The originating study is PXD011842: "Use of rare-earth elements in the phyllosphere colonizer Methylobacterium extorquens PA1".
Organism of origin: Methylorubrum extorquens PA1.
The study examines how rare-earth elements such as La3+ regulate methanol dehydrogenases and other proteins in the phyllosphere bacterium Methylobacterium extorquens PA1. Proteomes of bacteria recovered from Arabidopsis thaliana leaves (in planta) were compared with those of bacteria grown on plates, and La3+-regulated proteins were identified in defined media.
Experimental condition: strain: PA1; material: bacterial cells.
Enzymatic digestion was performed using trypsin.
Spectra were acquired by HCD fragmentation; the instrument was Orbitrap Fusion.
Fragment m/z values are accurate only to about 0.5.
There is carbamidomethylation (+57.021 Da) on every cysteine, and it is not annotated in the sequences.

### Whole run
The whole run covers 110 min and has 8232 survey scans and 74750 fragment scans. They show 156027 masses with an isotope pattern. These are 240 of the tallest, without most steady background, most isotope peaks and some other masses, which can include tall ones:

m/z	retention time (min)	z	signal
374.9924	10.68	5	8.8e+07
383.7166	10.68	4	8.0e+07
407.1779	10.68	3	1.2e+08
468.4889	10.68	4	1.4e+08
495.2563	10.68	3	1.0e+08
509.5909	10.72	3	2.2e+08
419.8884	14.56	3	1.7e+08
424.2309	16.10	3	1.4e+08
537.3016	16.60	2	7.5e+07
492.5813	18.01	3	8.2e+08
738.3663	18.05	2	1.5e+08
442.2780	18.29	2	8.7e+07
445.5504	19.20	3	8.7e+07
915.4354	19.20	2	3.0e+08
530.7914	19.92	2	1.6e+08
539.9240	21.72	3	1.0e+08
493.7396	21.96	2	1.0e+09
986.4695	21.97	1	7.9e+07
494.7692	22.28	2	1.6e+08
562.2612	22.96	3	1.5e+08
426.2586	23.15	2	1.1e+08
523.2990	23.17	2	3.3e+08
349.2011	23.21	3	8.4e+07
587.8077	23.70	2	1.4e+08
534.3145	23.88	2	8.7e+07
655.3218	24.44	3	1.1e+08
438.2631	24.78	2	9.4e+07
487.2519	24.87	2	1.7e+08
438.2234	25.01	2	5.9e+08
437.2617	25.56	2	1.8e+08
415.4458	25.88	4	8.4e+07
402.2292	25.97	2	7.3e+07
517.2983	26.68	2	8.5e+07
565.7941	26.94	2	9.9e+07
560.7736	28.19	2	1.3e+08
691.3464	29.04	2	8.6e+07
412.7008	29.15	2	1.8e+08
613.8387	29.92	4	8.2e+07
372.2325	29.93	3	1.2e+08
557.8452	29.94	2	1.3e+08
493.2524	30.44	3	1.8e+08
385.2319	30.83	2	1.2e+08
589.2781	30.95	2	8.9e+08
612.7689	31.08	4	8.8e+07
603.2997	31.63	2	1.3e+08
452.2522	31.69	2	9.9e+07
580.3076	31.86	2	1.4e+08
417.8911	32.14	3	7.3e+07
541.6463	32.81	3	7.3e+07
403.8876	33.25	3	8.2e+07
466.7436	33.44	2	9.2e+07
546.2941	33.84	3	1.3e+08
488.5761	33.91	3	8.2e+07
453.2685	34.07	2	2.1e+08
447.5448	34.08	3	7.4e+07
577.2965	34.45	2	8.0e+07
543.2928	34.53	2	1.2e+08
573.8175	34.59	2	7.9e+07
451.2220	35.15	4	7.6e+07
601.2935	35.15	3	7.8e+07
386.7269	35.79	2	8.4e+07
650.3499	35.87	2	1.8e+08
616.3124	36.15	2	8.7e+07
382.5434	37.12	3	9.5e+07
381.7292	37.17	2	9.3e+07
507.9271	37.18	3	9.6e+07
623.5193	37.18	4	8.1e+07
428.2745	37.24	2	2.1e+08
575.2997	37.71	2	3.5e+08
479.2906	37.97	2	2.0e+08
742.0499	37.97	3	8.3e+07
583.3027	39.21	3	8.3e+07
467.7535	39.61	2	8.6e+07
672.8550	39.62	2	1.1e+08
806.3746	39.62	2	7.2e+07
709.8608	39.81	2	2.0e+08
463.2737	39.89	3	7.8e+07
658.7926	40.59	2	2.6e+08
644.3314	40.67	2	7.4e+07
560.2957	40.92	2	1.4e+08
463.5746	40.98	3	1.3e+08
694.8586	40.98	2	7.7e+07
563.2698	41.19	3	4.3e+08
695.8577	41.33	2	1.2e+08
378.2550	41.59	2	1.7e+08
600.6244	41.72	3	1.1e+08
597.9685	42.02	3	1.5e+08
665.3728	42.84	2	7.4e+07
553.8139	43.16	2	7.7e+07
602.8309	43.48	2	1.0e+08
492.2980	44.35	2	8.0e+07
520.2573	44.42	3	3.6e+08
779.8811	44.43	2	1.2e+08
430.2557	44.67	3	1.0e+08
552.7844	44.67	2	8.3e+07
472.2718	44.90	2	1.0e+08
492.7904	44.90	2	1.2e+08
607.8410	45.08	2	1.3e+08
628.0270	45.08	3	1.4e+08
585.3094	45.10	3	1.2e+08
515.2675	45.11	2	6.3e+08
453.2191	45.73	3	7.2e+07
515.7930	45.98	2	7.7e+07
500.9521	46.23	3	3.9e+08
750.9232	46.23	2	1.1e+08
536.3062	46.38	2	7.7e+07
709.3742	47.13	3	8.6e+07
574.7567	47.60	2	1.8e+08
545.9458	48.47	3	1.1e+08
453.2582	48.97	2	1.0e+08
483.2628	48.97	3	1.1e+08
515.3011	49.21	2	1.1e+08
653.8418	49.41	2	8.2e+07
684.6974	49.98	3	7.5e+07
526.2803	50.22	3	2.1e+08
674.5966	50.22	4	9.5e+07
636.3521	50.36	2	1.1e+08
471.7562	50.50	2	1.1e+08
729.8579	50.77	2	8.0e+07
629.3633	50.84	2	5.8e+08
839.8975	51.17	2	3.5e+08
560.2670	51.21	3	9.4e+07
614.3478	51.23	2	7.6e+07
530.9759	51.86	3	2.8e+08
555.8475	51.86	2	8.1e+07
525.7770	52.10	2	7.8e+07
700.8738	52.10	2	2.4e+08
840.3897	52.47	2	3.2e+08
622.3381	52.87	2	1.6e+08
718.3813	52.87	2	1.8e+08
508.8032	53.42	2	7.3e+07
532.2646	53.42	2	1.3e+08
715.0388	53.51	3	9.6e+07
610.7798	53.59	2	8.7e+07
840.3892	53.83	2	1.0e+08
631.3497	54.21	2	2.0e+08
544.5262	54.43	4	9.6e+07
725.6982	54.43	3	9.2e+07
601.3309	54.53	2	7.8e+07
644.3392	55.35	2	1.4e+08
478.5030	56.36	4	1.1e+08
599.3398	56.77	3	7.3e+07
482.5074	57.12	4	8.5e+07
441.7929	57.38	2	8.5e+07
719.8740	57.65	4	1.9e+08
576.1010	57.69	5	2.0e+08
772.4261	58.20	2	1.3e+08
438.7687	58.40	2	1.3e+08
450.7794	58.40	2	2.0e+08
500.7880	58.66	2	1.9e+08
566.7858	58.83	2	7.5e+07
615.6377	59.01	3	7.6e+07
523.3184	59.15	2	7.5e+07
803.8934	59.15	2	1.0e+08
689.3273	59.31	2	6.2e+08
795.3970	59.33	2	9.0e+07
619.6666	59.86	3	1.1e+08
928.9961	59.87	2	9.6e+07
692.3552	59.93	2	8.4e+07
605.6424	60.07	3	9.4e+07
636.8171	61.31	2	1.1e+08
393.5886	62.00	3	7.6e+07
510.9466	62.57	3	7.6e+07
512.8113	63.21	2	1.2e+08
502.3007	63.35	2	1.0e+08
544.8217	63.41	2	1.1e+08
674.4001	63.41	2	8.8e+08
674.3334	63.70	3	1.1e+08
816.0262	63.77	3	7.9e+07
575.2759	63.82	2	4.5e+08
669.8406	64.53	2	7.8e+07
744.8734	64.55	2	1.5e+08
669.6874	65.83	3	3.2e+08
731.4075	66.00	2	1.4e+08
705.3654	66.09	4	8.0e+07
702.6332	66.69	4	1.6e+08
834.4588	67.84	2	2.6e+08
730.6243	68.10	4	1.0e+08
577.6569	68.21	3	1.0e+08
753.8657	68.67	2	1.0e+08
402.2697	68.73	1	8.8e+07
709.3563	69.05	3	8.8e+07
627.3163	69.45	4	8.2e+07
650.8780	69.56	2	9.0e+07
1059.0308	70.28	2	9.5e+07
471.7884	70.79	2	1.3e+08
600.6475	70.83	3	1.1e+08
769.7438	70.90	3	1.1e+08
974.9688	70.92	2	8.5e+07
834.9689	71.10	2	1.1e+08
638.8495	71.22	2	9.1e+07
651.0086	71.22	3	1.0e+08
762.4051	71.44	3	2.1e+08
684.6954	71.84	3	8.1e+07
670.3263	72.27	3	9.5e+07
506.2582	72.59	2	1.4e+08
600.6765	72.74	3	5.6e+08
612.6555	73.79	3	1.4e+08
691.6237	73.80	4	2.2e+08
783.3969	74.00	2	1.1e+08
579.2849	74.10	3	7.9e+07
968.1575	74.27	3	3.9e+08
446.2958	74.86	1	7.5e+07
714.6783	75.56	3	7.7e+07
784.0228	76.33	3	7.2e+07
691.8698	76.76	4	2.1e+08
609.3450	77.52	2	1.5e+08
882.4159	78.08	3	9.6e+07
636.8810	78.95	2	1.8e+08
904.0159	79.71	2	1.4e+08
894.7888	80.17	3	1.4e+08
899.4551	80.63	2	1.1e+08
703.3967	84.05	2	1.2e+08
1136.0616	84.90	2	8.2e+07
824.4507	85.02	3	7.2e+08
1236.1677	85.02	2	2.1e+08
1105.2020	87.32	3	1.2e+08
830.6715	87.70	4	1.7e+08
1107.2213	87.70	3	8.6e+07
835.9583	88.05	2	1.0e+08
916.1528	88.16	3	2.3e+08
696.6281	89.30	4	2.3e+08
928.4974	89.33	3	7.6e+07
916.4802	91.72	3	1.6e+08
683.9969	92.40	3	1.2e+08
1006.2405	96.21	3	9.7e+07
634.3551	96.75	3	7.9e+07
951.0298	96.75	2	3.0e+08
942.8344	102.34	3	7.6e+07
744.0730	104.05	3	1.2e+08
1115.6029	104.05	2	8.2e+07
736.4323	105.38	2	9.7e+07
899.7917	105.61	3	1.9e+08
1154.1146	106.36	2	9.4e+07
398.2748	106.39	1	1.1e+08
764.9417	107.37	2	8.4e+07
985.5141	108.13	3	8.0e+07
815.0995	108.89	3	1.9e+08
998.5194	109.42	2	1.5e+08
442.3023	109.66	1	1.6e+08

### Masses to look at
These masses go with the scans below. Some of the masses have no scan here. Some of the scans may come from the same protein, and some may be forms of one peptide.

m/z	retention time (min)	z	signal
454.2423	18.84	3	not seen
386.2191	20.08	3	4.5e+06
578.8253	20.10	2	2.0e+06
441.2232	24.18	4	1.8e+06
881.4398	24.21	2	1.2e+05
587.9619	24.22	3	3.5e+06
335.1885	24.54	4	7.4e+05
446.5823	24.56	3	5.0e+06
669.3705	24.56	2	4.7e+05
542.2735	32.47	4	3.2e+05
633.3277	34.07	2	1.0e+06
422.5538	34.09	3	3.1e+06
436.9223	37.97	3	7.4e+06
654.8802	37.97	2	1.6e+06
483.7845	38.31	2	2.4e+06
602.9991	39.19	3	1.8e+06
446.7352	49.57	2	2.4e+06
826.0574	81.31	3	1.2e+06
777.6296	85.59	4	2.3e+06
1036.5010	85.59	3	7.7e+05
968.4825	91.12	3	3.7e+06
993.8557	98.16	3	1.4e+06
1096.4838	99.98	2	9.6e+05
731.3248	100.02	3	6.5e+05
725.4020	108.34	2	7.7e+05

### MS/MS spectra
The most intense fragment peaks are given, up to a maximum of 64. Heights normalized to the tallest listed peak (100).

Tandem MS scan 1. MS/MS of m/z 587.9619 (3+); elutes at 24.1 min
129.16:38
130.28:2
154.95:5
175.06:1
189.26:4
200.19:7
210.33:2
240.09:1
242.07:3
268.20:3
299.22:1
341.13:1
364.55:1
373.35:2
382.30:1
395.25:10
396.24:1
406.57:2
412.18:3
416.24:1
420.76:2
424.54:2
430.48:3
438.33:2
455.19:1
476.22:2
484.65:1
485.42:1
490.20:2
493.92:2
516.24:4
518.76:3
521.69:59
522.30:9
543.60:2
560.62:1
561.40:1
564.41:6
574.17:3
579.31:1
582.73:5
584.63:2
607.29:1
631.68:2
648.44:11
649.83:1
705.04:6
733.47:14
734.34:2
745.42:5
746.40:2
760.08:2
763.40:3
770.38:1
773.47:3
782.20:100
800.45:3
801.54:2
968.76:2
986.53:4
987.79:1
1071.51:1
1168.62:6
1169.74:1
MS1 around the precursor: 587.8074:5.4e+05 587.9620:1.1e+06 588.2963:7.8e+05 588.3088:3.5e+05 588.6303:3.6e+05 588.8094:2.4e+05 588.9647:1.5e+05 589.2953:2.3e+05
Leading candidate: AKPGIMQGTDRPDYGR - high, 99%
Fragment matches: [(395.25, "y3"), (763.40, "y6"), (518.76, "y9++"), (582.73, "y10++"), (648.44, "y11++"), (705.04, "y12++"), (733.47, "y13++"), (782.20, "y14++"), (521.69, "y14+++"), (564.41, "y15+++"), (200.19, "b2"), (745.42, "y6-H2O"), (396.24, "y3 iso1"), (746.40, "y6-H2O iso1")]

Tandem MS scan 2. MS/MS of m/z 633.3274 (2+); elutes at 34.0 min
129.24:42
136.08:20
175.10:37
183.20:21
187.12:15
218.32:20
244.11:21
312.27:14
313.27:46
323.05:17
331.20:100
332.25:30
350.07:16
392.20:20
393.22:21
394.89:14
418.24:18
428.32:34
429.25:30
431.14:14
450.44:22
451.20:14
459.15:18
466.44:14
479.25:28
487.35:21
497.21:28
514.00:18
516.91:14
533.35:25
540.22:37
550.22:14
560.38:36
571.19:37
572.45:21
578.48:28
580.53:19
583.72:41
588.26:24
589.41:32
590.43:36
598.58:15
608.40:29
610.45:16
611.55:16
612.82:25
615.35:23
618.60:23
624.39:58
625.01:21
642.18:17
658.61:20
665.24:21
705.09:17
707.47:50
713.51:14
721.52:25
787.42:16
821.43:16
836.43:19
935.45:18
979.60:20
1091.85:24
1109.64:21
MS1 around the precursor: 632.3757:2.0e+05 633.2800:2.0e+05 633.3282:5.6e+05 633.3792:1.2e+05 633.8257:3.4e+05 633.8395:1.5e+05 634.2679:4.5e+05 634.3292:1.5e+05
Leading candidate: VSYEVEIDRR - high, 99%
Fragment matches: [(175.10, "y1"), (331.20, "y2"), (787.42, "y6"), (540.22, "y8++"), (583.72, "y9++"), (187.12, "b2"), (350.07, "b3"), (479.25, "b4"), (578.48, "b5"), (707.47, "b6"), (935.45, "b8"), (313.27, "y2-H2O"), (560.38, "b5-H2O"), (624.39, "p-H2O++"), (136.08, "immonium Y")]

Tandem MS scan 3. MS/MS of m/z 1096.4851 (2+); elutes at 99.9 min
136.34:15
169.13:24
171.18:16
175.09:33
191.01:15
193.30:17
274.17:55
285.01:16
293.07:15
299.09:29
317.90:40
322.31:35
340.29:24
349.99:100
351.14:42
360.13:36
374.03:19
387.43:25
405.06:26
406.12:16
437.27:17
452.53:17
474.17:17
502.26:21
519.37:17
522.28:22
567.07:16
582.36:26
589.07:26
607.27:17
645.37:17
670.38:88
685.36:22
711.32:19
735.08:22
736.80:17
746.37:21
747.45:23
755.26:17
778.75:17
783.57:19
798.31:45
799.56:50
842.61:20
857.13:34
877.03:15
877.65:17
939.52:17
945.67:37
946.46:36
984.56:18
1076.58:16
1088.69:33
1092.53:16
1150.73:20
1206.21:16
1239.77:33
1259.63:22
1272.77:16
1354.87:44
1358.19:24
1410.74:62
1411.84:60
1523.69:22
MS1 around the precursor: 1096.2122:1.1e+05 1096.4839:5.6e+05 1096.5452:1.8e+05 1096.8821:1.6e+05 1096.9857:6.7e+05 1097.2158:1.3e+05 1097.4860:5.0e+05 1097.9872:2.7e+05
Leading candidate: YGEMSTLGNYMFQSFNFR - high, 99%
Fragment matches: [(175.09, "y1"), (670.38, "y5"), (798.31, "y6"), (945.67, "y7"), (1076.58, "y8"), (1239.77, "y9"), (1410.74, "y11"), (1523.69, "y12"), (349.99, "b3"), (193.30, "a2"), (322.31, "y2 or a3"), (1411.84, "y11 iso1")]

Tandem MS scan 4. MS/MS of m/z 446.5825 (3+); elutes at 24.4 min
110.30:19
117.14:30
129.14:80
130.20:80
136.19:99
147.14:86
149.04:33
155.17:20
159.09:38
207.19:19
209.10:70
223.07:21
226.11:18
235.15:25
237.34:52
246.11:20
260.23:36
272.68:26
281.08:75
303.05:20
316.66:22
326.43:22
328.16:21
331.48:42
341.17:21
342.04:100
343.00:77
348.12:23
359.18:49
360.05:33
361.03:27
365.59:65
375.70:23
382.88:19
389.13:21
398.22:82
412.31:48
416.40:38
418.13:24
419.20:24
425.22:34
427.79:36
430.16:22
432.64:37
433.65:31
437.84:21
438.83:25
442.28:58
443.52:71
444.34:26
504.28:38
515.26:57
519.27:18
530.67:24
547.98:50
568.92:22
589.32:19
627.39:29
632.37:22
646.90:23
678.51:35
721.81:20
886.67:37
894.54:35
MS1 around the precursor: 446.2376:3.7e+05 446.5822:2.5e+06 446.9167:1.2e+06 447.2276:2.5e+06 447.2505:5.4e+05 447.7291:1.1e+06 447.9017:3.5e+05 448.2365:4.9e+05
Leading candidate: GSVHAHAYALALK - high, 99%
Fragment matches: [(147.14, "y1"), (260.23, "y2"), (515.26, "y5"), (678.51, "y6"), (375.70, "y7++"), (886.67, "y8"), (547.98, "y10++"), (427.79, "y12+++"), (589.32, "b6"), (412.31, "b8++"), (894.54, "b9"), (504.28, "b10++"), (398.22, "b12+++"), (129.14, "y1-H2O"), (226.11, "b3-H2O"), (438.83, "b9-H2O++"), (117.14, "a2"), (110.30, "immonium H"), (136.19, "immonium Y")]

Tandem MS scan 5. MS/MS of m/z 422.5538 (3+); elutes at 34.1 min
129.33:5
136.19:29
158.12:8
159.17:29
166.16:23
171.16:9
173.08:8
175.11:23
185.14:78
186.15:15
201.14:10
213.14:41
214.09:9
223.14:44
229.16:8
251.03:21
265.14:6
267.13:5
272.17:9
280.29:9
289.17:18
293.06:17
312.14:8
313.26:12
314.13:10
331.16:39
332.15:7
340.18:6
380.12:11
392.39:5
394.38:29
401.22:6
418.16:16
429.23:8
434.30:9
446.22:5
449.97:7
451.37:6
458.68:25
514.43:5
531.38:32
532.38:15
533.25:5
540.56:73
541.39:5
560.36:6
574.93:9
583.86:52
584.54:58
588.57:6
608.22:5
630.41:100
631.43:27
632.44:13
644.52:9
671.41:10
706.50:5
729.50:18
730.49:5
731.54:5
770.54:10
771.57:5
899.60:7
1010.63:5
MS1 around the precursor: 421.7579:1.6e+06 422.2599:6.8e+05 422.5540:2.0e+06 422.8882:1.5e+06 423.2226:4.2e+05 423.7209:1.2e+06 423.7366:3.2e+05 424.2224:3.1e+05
The same neutral mass as scan 2, in a different charge state and at about the same time. Recurring here: that scan's y1, y2, y8++ and y9++.
Leading candidate: VSYEVEIDRR - high, 99%
Fragment matches: [(175.11, "y1"), (331.16, "y2"), (166.16, "y2++"), (446.22, "y3"), (280.29, "y4++"), (394.38, "y6++"), (458.68, "y7++"), (540.56, "y8++"), (583.86, "y9++"), (158.12, "y1-NH3"), (313.26, "y2-H2O"), (429.23, "y3-NH3"), (531.38, "y8-H2O++"), (574.93, "y9-H2O++"), (560.36, "b5-H2O"), (159.17, "a2"), (136.19, "immonium Y")]

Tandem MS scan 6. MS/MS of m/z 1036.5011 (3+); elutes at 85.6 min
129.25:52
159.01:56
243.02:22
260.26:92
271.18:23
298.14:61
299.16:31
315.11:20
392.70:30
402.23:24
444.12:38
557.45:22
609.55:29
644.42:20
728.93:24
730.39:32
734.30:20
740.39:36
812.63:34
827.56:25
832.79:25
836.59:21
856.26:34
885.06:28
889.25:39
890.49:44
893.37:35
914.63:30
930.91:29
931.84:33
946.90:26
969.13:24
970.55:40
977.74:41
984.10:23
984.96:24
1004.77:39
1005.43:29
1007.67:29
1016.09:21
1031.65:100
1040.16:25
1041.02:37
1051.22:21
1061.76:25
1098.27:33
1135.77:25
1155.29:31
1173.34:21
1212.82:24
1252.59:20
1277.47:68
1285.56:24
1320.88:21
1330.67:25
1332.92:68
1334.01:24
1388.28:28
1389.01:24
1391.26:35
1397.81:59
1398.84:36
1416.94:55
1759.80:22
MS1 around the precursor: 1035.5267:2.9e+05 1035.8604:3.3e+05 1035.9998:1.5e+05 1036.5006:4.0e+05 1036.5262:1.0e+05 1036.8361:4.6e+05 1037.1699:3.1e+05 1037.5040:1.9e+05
Leading candidate: WKEIELDDGMIEVDDAIDANGKQFDLK - fairly high, 90%
Fragment matches: [(260.26, "y2"), (1135.77, "y10"), (1040.16, "y19++"), (1155.29, "y21++"), (1332.92, "y24++"), (931.84, "y25+++"), (315.11, "b2"), (444.12, "b3"), (557.45, "b4"), (914.63, "b7"), (609.55, "b10++"), (1330.67, "b11"), (730.39, "b12++"), (930.91, "b16++"), (1388.28, "y25-H2O++"), (298.14, "b2-NH3"), (889.25, "y16++ or y24+++"), (159.01, "immonium W")]

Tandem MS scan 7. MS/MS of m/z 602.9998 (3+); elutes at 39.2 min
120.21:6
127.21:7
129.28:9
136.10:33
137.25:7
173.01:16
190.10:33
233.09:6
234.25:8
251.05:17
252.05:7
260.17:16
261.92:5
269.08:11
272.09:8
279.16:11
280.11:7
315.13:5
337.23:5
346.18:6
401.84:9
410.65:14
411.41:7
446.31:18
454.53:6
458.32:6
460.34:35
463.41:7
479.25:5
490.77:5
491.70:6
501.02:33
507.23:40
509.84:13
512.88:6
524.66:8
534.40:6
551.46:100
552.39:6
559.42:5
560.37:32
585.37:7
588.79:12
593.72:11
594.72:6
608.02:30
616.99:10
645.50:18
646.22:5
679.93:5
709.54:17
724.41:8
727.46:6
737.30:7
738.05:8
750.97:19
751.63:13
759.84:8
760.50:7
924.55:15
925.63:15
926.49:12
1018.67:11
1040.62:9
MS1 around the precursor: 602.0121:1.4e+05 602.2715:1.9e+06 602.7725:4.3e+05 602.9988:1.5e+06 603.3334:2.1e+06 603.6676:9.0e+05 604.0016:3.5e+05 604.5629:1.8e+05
Leading candidate: no confident match

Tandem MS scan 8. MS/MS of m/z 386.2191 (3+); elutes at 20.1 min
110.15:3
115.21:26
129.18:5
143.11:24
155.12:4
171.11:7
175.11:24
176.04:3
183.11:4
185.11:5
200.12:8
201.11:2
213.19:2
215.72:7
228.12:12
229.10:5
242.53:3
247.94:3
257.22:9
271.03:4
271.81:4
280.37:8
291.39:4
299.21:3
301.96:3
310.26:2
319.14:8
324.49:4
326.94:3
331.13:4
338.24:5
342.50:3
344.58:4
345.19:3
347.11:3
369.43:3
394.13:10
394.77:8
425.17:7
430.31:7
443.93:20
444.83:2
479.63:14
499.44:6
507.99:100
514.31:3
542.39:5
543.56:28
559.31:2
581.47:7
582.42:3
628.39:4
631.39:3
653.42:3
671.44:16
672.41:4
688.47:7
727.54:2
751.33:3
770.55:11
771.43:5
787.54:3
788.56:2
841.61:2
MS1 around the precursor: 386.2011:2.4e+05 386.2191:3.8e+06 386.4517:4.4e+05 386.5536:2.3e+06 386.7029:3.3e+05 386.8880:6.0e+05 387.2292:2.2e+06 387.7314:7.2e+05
Leading candidate: AAGAVVEEVRR - high, 99%
Fragment matches: [(175.11, "y1"), (430.31, "y3"), (559.31, "y4"), (688.47, "y5"), (787.54, "y6"), (394.13, "y6++"), (443.93, "y7++"), (479.63, "y8++"), (507.99, "y9++"), (543.56, "y10++"), (143.11, "b2"), (200.12, "b3"), (671.44, "y5-NH3"), (115.21, "a2"), (672.41, "y5-NH3 iso1")]

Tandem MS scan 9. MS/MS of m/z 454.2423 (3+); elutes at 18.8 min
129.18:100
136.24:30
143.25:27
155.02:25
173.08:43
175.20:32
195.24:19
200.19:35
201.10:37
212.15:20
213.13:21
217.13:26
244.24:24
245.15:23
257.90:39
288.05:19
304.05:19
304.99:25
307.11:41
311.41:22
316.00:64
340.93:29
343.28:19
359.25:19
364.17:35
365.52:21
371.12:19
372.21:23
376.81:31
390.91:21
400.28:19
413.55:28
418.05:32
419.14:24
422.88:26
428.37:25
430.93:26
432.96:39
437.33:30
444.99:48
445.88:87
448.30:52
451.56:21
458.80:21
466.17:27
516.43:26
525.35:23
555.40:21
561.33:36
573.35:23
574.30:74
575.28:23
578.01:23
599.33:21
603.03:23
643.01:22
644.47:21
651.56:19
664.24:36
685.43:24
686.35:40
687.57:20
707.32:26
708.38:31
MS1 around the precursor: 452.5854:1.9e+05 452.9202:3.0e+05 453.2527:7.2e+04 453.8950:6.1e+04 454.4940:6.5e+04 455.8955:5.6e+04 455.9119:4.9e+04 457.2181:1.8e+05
Leading candidate: unidentified

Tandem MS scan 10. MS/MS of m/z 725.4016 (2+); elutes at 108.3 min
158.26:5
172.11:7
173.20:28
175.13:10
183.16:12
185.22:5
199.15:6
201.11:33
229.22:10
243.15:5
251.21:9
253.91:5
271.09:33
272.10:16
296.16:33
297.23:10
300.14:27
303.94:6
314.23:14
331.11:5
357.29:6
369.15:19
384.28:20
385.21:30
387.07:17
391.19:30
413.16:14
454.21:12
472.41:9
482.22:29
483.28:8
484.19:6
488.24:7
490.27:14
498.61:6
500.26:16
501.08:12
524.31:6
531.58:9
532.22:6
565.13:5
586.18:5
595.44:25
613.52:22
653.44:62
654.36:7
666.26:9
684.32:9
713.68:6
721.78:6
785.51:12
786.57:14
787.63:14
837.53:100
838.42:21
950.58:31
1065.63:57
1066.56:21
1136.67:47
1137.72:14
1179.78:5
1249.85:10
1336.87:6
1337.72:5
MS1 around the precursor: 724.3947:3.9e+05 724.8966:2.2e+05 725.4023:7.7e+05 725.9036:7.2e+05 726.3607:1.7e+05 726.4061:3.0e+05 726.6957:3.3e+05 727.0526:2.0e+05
Leading candidate: [+43.0058]-VEDILKKEGFTK - very low, 35%; else ALGAAIRNPQEPGR - very low, 10%
Fragment matches (top candidate): [(837.53, "y7"), (950.58, "y8"), (272.10, "b2"), (387.07, "b3"), (500.26, "b4"), (613.52, "b5"), (369.15, "b3-H2O"), (482.22, "b4-H2O"), (595.44, "b5-H2O"), (483.28, "b4-H2O iso1"), (838.42, "y7 iso1")]

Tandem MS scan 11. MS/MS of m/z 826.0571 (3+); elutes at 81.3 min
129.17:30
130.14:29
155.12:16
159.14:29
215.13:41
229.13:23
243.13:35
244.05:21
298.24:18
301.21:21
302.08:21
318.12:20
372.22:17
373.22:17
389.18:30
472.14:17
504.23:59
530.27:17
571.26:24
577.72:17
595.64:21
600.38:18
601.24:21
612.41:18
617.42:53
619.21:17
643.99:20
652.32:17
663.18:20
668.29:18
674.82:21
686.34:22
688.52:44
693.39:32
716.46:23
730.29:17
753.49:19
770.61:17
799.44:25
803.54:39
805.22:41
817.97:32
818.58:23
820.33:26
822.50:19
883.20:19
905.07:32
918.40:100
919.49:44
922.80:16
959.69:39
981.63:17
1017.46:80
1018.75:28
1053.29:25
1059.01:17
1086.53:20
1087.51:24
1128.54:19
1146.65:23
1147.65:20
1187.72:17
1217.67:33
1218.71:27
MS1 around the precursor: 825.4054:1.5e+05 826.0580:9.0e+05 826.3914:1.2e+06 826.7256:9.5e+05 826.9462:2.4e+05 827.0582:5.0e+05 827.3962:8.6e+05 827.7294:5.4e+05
Leading candidate: WKEIELDDGMIEVDDAIDANGK - high, 99%
Fragment matches: [(318.12, "y3"), (389.18, "y4"), (504.23, "y5"), (617.42, "y6"), (688.52, "y7"), (803.54, "y8"), (918.40, "y9"), (1017.46, "y10"), (1146.65, "y11"), (686.34, "b5"), (799.44, "b6"), (1086.53, "b9"), (1217.67, "b10"), (730.29, "b12++"), (129.17, "y1-H2O"), (372.22, "y4-NH3"), (298.24, "b2-NH3"), (668.29, "b5-H2O"), (820.33, "p-H2O+++"), (159.14, "immonium W"), (919.49, "y9 iso1"), (1147.65, "y11 iso1"), (1218.71, "b10 iso1")]

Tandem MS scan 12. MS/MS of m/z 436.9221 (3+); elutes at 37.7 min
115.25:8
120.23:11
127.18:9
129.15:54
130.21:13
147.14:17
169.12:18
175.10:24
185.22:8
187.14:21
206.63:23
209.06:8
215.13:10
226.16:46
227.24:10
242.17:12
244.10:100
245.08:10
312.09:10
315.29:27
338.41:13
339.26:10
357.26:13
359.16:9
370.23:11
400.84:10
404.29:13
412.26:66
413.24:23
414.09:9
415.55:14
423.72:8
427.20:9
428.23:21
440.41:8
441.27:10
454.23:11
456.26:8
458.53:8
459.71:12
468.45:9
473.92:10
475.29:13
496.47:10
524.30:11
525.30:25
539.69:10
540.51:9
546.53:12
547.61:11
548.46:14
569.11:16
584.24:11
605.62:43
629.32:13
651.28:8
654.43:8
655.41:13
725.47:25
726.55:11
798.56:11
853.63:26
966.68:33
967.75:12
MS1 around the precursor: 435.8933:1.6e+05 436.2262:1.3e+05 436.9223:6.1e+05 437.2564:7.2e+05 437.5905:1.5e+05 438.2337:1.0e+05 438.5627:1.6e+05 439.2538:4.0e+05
Leading candidate: VDKLQAELPAPK - high, 99%
Fragment matches: [(147.14, "y1"), (244.10, "y2"), (315.29, "y3"), (412.26, "y4"), (525.30, "y5"), (654.43, "y6"), (725.47, "y7"), (853.63, "y8"), (427.20, "y8++"), (966.68, "y9"), (605.62, "y11++"), (215.13, "b2"), (456.26, "b4"), (584.24, "b5"), (655.41, "b6"), (129.15, "y1-H2O"), (226.16, "y2-H2O"), (187.14, "a2"), (413.24, "y4 iso1"), (726.55, "y7 iso1"), (967.75, "y9 iso1")]

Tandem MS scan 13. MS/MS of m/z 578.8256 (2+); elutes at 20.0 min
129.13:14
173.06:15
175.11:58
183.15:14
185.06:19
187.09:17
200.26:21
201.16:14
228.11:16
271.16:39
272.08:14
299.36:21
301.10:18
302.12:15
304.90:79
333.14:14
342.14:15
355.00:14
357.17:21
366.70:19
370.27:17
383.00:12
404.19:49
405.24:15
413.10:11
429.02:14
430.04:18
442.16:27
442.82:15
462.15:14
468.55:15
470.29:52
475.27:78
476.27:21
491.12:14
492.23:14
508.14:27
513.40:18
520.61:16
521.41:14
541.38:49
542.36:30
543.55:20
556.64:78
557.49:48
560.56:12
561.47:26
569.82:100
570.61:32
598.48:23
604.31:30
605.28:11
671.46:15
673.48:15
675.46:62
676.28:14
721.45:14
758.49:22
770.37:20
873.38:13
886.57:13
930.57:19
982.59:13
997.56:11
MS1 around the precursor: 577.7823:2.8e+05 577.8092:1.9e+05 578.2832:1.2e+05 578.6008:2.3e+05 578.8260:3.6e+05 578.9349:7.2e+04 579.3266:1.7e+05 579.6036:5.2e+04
Same neutral mass as scan 8, at another charge and at about the same time. Recurring here: that scan's b3, y1 and y9++.
Leading candidate: AAGAVVEEVRR - high, 99%
Fragment matches: [(175.11, "y1"), (886.57, "y7"), (508.14, "y9++"), (200.26, "b3"), (271.16, "b4"), (370.27, "b5"), (598.48, "b7"), (982.59, "b10"), (671.46, "y5-NH3"), (997.56, "y9-NH3"), (569.82, "p-H2O++")]

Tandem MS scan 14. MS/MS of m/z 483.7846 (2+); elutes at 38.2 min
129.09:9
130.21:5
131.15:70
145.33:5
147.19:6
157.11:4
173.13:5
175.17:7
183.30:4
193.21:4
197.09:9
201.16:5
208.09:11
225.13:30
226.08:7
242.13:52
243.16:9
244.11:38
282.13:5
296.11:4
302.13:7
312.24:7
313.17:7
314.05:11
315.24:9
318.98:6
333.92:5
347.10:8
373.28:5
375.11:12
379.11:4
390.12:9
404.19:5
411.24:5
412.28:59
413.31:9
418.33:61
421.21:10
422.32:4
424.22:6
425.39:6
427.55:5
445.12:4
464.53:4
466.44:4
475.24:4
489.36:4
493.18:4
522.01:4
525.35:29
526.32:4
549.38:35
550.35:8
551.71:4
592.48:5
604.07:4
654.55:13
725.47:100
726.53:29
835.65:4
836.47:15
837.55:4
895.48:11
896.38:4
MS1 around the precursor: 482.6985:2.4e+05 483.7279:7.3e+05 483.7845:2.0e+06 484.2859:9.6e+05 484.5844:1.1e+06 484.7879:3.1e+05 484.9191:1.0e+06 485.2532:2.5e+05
Compared with scan 12, the neutral mass is about 342.19 Da lighter. Recurring here: scan 12's y1, y2, y3, y4, y5, y6 and y7. Moved by the same mass: that scan's b5 to 242.13 (b2 here), b6 to 313.17 (b3 here).
Leading candidate: LQAELPAPK - high, 99%
Fragment matches: [(147.19, "y1"), (244.11, "y2"), (315.24, "y3"), (412.28, "y4"), (525.35, "y5"), (654.55, "y6"), (725.47, "y7"), (242.13, "b2"), (313.17, "b3"), (129.09, "y1-H2O"), (836.47, "y8-NH3"), (418.33, "y8-H2O++"), (225.13, "b2-NH3"), (296.11, "b3-NH3"), (424.22, "b4-H2O"), (413.31, "y4 iso1"), (526.32, "y5 iso1"), (726.53, "y7 iso1"), (837.55, "y8-NH3 iso1")]

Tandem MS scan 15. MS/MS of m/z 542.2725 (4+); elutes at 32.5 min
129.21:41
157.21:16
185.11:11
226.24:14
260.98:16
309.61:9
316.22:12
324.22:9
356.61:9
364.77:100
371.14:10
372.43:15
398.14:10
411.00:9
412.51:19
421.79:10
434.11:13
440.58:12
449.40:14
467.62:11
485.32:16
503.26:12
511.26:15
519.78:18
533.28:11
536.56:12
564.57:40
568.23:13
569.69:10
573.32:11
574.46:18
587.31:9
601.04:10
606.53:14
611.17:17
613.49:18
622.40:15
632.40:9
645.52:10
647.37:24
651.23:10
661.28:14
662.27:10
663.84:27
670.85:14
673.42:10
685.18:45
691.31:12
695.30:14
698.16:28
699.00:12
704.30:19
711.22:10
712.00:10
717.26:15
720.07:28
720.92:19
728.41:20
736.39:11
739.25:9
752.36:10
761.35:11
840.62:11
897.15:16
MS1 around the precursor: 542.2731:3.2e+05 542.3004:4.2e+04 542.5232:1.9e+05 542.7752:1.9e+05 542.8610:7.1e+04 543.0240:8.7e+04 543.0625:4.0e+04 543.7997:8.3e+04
Leading candidate: GADVGGDLVGKVEAGIPEDDPR - fairly high, 90%
Fragment matches: [(728.41, "y6"), (364.77, "y6++"), (129.21, "b2"), (685.18, "b8"), (720.07, "b16++"), (157.21, "y1-H2O")]

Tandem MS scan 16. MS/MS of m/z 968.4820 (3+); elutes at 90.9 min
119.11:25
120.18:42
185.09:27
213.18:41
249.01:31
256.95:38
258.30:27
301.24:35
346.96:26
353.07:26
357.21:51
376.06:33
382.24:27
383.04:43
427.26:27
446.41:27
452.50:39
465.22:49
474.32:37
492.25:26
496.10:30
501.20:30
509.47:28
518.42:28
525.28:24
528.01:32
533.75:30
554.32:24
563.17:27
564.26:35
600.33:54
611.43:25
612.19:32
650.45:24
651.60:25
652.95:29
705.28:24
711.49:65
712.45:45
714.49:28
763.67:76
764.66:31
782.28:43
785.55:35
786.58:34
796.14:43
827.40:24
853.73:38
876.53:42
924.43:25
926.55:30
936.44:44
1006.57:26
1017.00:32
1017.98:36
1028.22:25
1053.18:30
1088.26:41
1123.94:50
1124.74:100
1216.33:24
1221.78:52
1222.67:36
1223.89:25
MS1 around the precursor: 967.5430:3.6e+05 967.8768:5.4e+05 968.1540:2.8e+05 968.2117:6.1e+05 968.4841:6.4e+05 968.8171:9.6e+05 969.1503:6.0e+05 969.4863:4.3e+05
Leading candidate: IHQLTGIPSAFAPDYAPEEMFEIAQK - fairly high, 90%
Fragment matches: [(1124.74, "y9"), (563.17, "y9++"), (1221.78, "y10"), (611.43, "y10++"), (492.25, "b4"), (650.45, "b6"), (763.67, "b7"), (382.24, "b7++"), (258.30, "y2-NH3"), (120.18, "immonium F"), (764.66, "b7 iso1"), (1222.67, "y10 iso1")]

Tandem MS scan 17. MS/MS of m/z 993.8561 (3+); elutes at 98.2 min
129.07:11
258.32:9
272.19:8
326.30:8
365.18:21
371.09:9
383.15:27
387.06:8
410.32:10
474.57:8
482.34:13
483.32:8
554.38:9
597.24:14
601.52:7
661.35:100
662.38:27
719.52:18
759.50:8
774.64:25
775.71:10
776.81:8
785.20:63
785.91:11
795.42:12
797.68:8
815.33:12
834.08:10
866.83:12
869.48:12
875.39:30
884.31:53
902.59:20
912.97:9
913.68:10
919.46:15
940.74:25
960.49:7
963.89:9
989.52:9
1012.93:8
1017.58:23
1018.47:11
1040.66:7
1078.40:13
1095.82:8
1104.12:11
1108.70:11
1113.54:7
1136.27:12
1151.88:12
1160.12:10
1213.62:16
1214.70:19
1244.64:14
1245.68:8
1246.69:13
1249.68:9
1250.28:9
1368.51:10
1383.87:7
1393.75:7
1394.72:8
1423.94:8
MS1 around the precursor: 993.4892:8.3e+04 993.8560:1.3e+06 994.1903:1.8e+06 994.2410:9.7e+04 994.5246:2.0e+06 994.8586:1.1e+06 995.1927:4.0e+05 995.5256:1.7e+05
Leading candidate: [-17.0265]-QITGVDLDKFLPTPNINLDKIPECQK - high, 99%
Fragment matches: [(661.35, "y5"), (774.64, "y6"), (902.59, "y7"), (1017.58, "y8"), (1244.64, "y10"), (785.20, "y13++"), (884.31, "y15++"), (940.74, "y16++"), (1078.40, "y18++"), (795.42, "y20+++"), (1249.68, "y21++"), (866.83, "y22+++"), (919.46, "y24+++"), (326.30, "b3"), (383.15, "b4"), (482.34, "b5"), (597.24, "b6"), (1213.62, "b11"), (1160.12, "b21++"), (129.07, "y1-H2O"), (1113.54, "y9-NH3"), (365.18, "b4-H2O"), (1393.75, "b13-H2O"), (1394.72, "b13-NH3"), (875.39, "y15-H2O++ or y15-NH3++"), (662.38, "y5 iso1"), (775.71, "y6 iso1"), (1018.47, "y8 iso1"), (1245.68, "y10 iso1")]

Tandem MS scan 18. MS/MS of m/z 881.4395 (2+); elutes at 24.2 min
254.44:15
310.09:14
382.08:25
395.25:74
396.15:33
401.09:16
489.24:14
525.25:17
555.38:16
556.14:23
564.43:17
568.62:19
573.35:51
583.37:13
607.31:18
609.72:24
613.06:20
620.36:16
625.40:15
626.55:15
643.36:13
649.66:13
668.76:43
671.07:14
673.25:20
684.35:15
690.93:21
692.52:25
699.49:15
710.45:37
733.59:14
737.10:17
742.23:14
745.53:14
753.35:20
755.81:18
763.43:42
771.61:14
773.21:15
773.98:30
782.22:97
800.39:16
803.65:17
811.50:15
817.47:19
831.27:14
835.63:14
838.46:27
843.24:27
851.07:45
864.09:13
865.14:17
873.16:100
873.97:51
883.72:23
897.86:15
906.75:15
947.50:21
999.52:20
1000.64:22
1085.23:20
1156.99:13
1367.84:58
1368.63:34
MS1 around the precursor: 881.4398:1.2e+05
The same neutral mass as scan 1, in a different charge state and at about the same time. The peaks in common include scan 1's y3, y6, y13++ and y14++.
Leading candidate: AKPGIMQGTDRPDYGR - fairly high, 90%
Fragment matches: [(395.25, "y3"), (607.31, "y5"), (763.43, "y6"), (733.59, "y13++"), (782.22, "y14++"), (999.52, "b10"), (1367.84, "b13")]

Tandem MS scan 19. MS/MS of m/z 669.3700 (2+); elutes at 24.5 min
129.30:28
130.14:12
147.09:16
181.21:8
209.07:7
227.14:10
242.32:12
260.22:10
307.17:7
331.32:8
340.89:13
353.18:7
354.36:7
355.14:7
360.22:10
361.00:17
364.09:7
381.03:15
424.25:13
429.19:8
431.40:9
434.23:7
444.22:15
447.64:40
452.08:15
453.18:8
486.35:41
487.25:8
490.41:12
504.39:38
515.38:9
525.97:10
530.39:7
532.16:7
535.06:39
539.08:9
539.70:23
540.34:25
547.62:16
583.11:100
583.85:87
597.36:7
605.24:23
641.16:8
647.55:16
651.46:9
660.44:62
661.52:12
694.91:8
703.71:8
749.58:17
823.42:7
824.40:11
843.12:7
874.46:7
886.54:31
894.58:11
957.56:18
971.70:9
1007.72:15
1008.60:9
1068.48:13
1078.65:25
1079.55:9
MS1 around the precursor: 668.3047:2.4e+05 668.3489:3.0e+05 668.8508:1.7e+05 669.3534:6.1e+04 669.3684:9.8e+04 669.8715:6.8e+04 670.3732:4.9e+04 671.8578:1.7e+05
The same neutral mass as scan 4, at another charge and at about the same time. Shared peaks include scan 4's b9, b10++, y1, y2, y5 and y8.
Leading candidate: GSVHAHAYALALK - high, 99%
Fragment matches: [(147.09, "y1"), (260.22, "y2"), (331.32, "y3"), (444.22, "y4"), (515.38, "y5"), (749.58, "y7"), (886.54, "y8"), (957.56, "y9"), (597.36, "y11++"), (641.16, "y12++"), (381.03, "b4"), (452.08, "b5"), (823.42, "b8"), (894.58, "b9"), (447.64, "b9++"), (1007.72, "b10"), (504.39, "b10++"), (1078.65, "b11"), (242.32, "y2-H2O"), (364.09, "b4-NH3"), (434.23, "b5-H2O"), (353.18, "a4"), (424.25, "a5"), (1008.60, "b10 iso1"), (1079.55, "b11 iso1")]

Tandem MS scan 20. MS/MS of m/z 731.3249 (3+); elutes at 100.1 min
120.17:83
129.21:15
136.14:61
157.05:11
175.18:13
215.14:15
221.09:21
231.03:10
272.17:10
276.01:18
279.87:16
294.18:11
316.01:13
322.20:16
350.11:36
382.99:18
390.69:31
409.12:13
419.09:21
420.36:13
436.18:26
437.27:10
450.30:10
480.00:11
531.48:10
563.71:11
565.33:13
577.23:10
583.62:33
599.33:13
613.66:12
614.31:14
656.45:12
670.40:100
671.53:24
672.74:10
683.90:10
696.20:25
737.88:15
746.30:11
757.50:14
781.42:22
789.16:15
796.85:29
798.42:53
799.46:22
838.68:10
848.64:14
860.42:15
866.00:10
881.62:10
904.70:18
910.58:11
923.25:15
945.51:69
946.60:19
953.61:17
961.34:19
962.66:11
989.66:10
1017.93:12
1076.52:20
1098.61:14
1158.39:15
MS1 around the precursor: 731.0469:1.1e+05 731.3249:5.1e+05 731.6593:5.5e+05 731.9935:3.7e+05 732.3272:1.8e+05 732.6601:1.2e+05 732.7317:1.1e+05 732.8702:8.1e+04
Same neutral mass as scan 3, at another charge and at about the same time. The peaks in common include scan 3's b3, y1, y5, y6, y7 and y8.
Leading candidate: YGEMSTLGNYMFQSFNFR - high, 99%
Fragment matches: [(175.18, "y1"), (322.20, "y2"), (436.18, "y3"), (670.40, "y5"), (798.42, "y6"), (945.51, "y7"), (1076.52, "y8"), (221.09, "b2"), (350.11, "b3"), (565.33, "y4-H2O"), (781.42, "y6-NH3"), (120.17, "immonium F"), (136.14, "immonium Y"), (437.27, "y3 iso1"), (671.53, "y5 iso1"), (799.46, "y6 iso1"), (946.60, "y7 iso1")]

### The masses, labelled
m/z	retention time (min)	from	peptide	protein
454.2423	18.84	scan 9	unassigned	-
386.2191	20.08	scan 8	AAGAVVEEVRR	hppA
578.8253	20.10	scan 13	AAGAVVEEVRR	hppA
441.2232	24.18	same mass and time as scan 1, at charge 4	AKPGIMQGTDRPDYGR	hppA
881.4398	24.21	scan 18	AKPGIMQGTDRPDYGR	hppA
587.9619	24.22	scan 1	AKPGIMQGTDRPDYGR	hppA
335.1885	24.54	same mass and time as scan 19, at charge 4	GSVHAHAYALALK	cat
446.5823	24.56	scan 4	GSVHAHAYALALK	cat
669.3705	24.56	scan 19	GSVHAHAYALALK	cat
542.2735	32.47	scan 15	GADVGGDLVGKVEAGIPEDDPR	hppA
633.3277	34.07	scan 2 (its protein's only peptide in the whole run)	VSYEVEIDRR	Putative cold shock protein y4cH (A0A2N9AYW2) (rests on one peptide)
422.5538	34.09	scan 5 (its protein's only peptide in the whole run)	VSYEVEIDRR	Putative cold shock protein y4cH (A0A2N9AYW2) (rests on one peptide)
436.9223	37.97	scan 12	VDKLQAELPAPK	cat
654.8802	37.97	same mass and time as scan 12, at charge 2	VDKLQAELPAPK	cat
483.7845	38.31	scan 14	LQAELPAPK	cat
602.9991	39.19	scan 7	unassigned	-
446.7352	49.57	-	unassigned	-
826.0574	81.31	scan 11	WKEIELDDGMIEVDDAIDANGK	PepSY domain-containing protein (A0A1S1P009)
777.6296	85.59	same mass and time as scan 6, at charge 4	WKEIELDDGMIEVDDAIDANGKQFDLK	PepSY domain-containing protein (A0A1S1P009)
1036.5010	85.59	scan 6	WKEIELDDGMIEVDDAIDANGKQFDLK	PepSY domain-containing protein (A0A1S1P009)
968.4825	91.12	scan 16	IHQLTGIPSAFAPDYAPEEMFEIAQK	cat
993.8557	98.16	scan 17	[-17.0265]-QITGVDLDKFLPTPNINLDKIPECQK	cat
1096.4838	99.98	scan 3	YGEMSTLGNYMFQSFNFR	cat
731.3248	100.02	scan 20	YGEMSTLGNYMFQSFNFR	cat
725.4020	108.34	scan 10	[+43.0058]-VEDILKKEGFTK (only a guess)	PepSY domain-containing protein (A0A1S1P009), if the peptide is right

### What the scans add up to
- Scans 1, 8, 13, 15 and 18: 3 peptides of K(+)-insensitive pyrophosphate-energized proton pump (hppA, A0AAX3WB04, Methylorubrum extorquens). These scans cover residues 187-208, 550-560 and 564-579 of its 710 residues.
- Scans 3, 4, 12, 14, 16, 17, 19 and 20: 6 peptides of Manganese catalase (cat, A0A1S1P8D3, Methylorubrum extorquens). These scans cover residues 5-16, 34-51, 186-224 and 276-301 of its 307 residues.
- Scans 6 and 11: 2 peptides of PepSY domain-containing protein (BK022_25465, A0A1S1P009, Methylorubrum extorquens). These scans cover residues 46-72 of its 86 residues. Scan 10 may belong here too.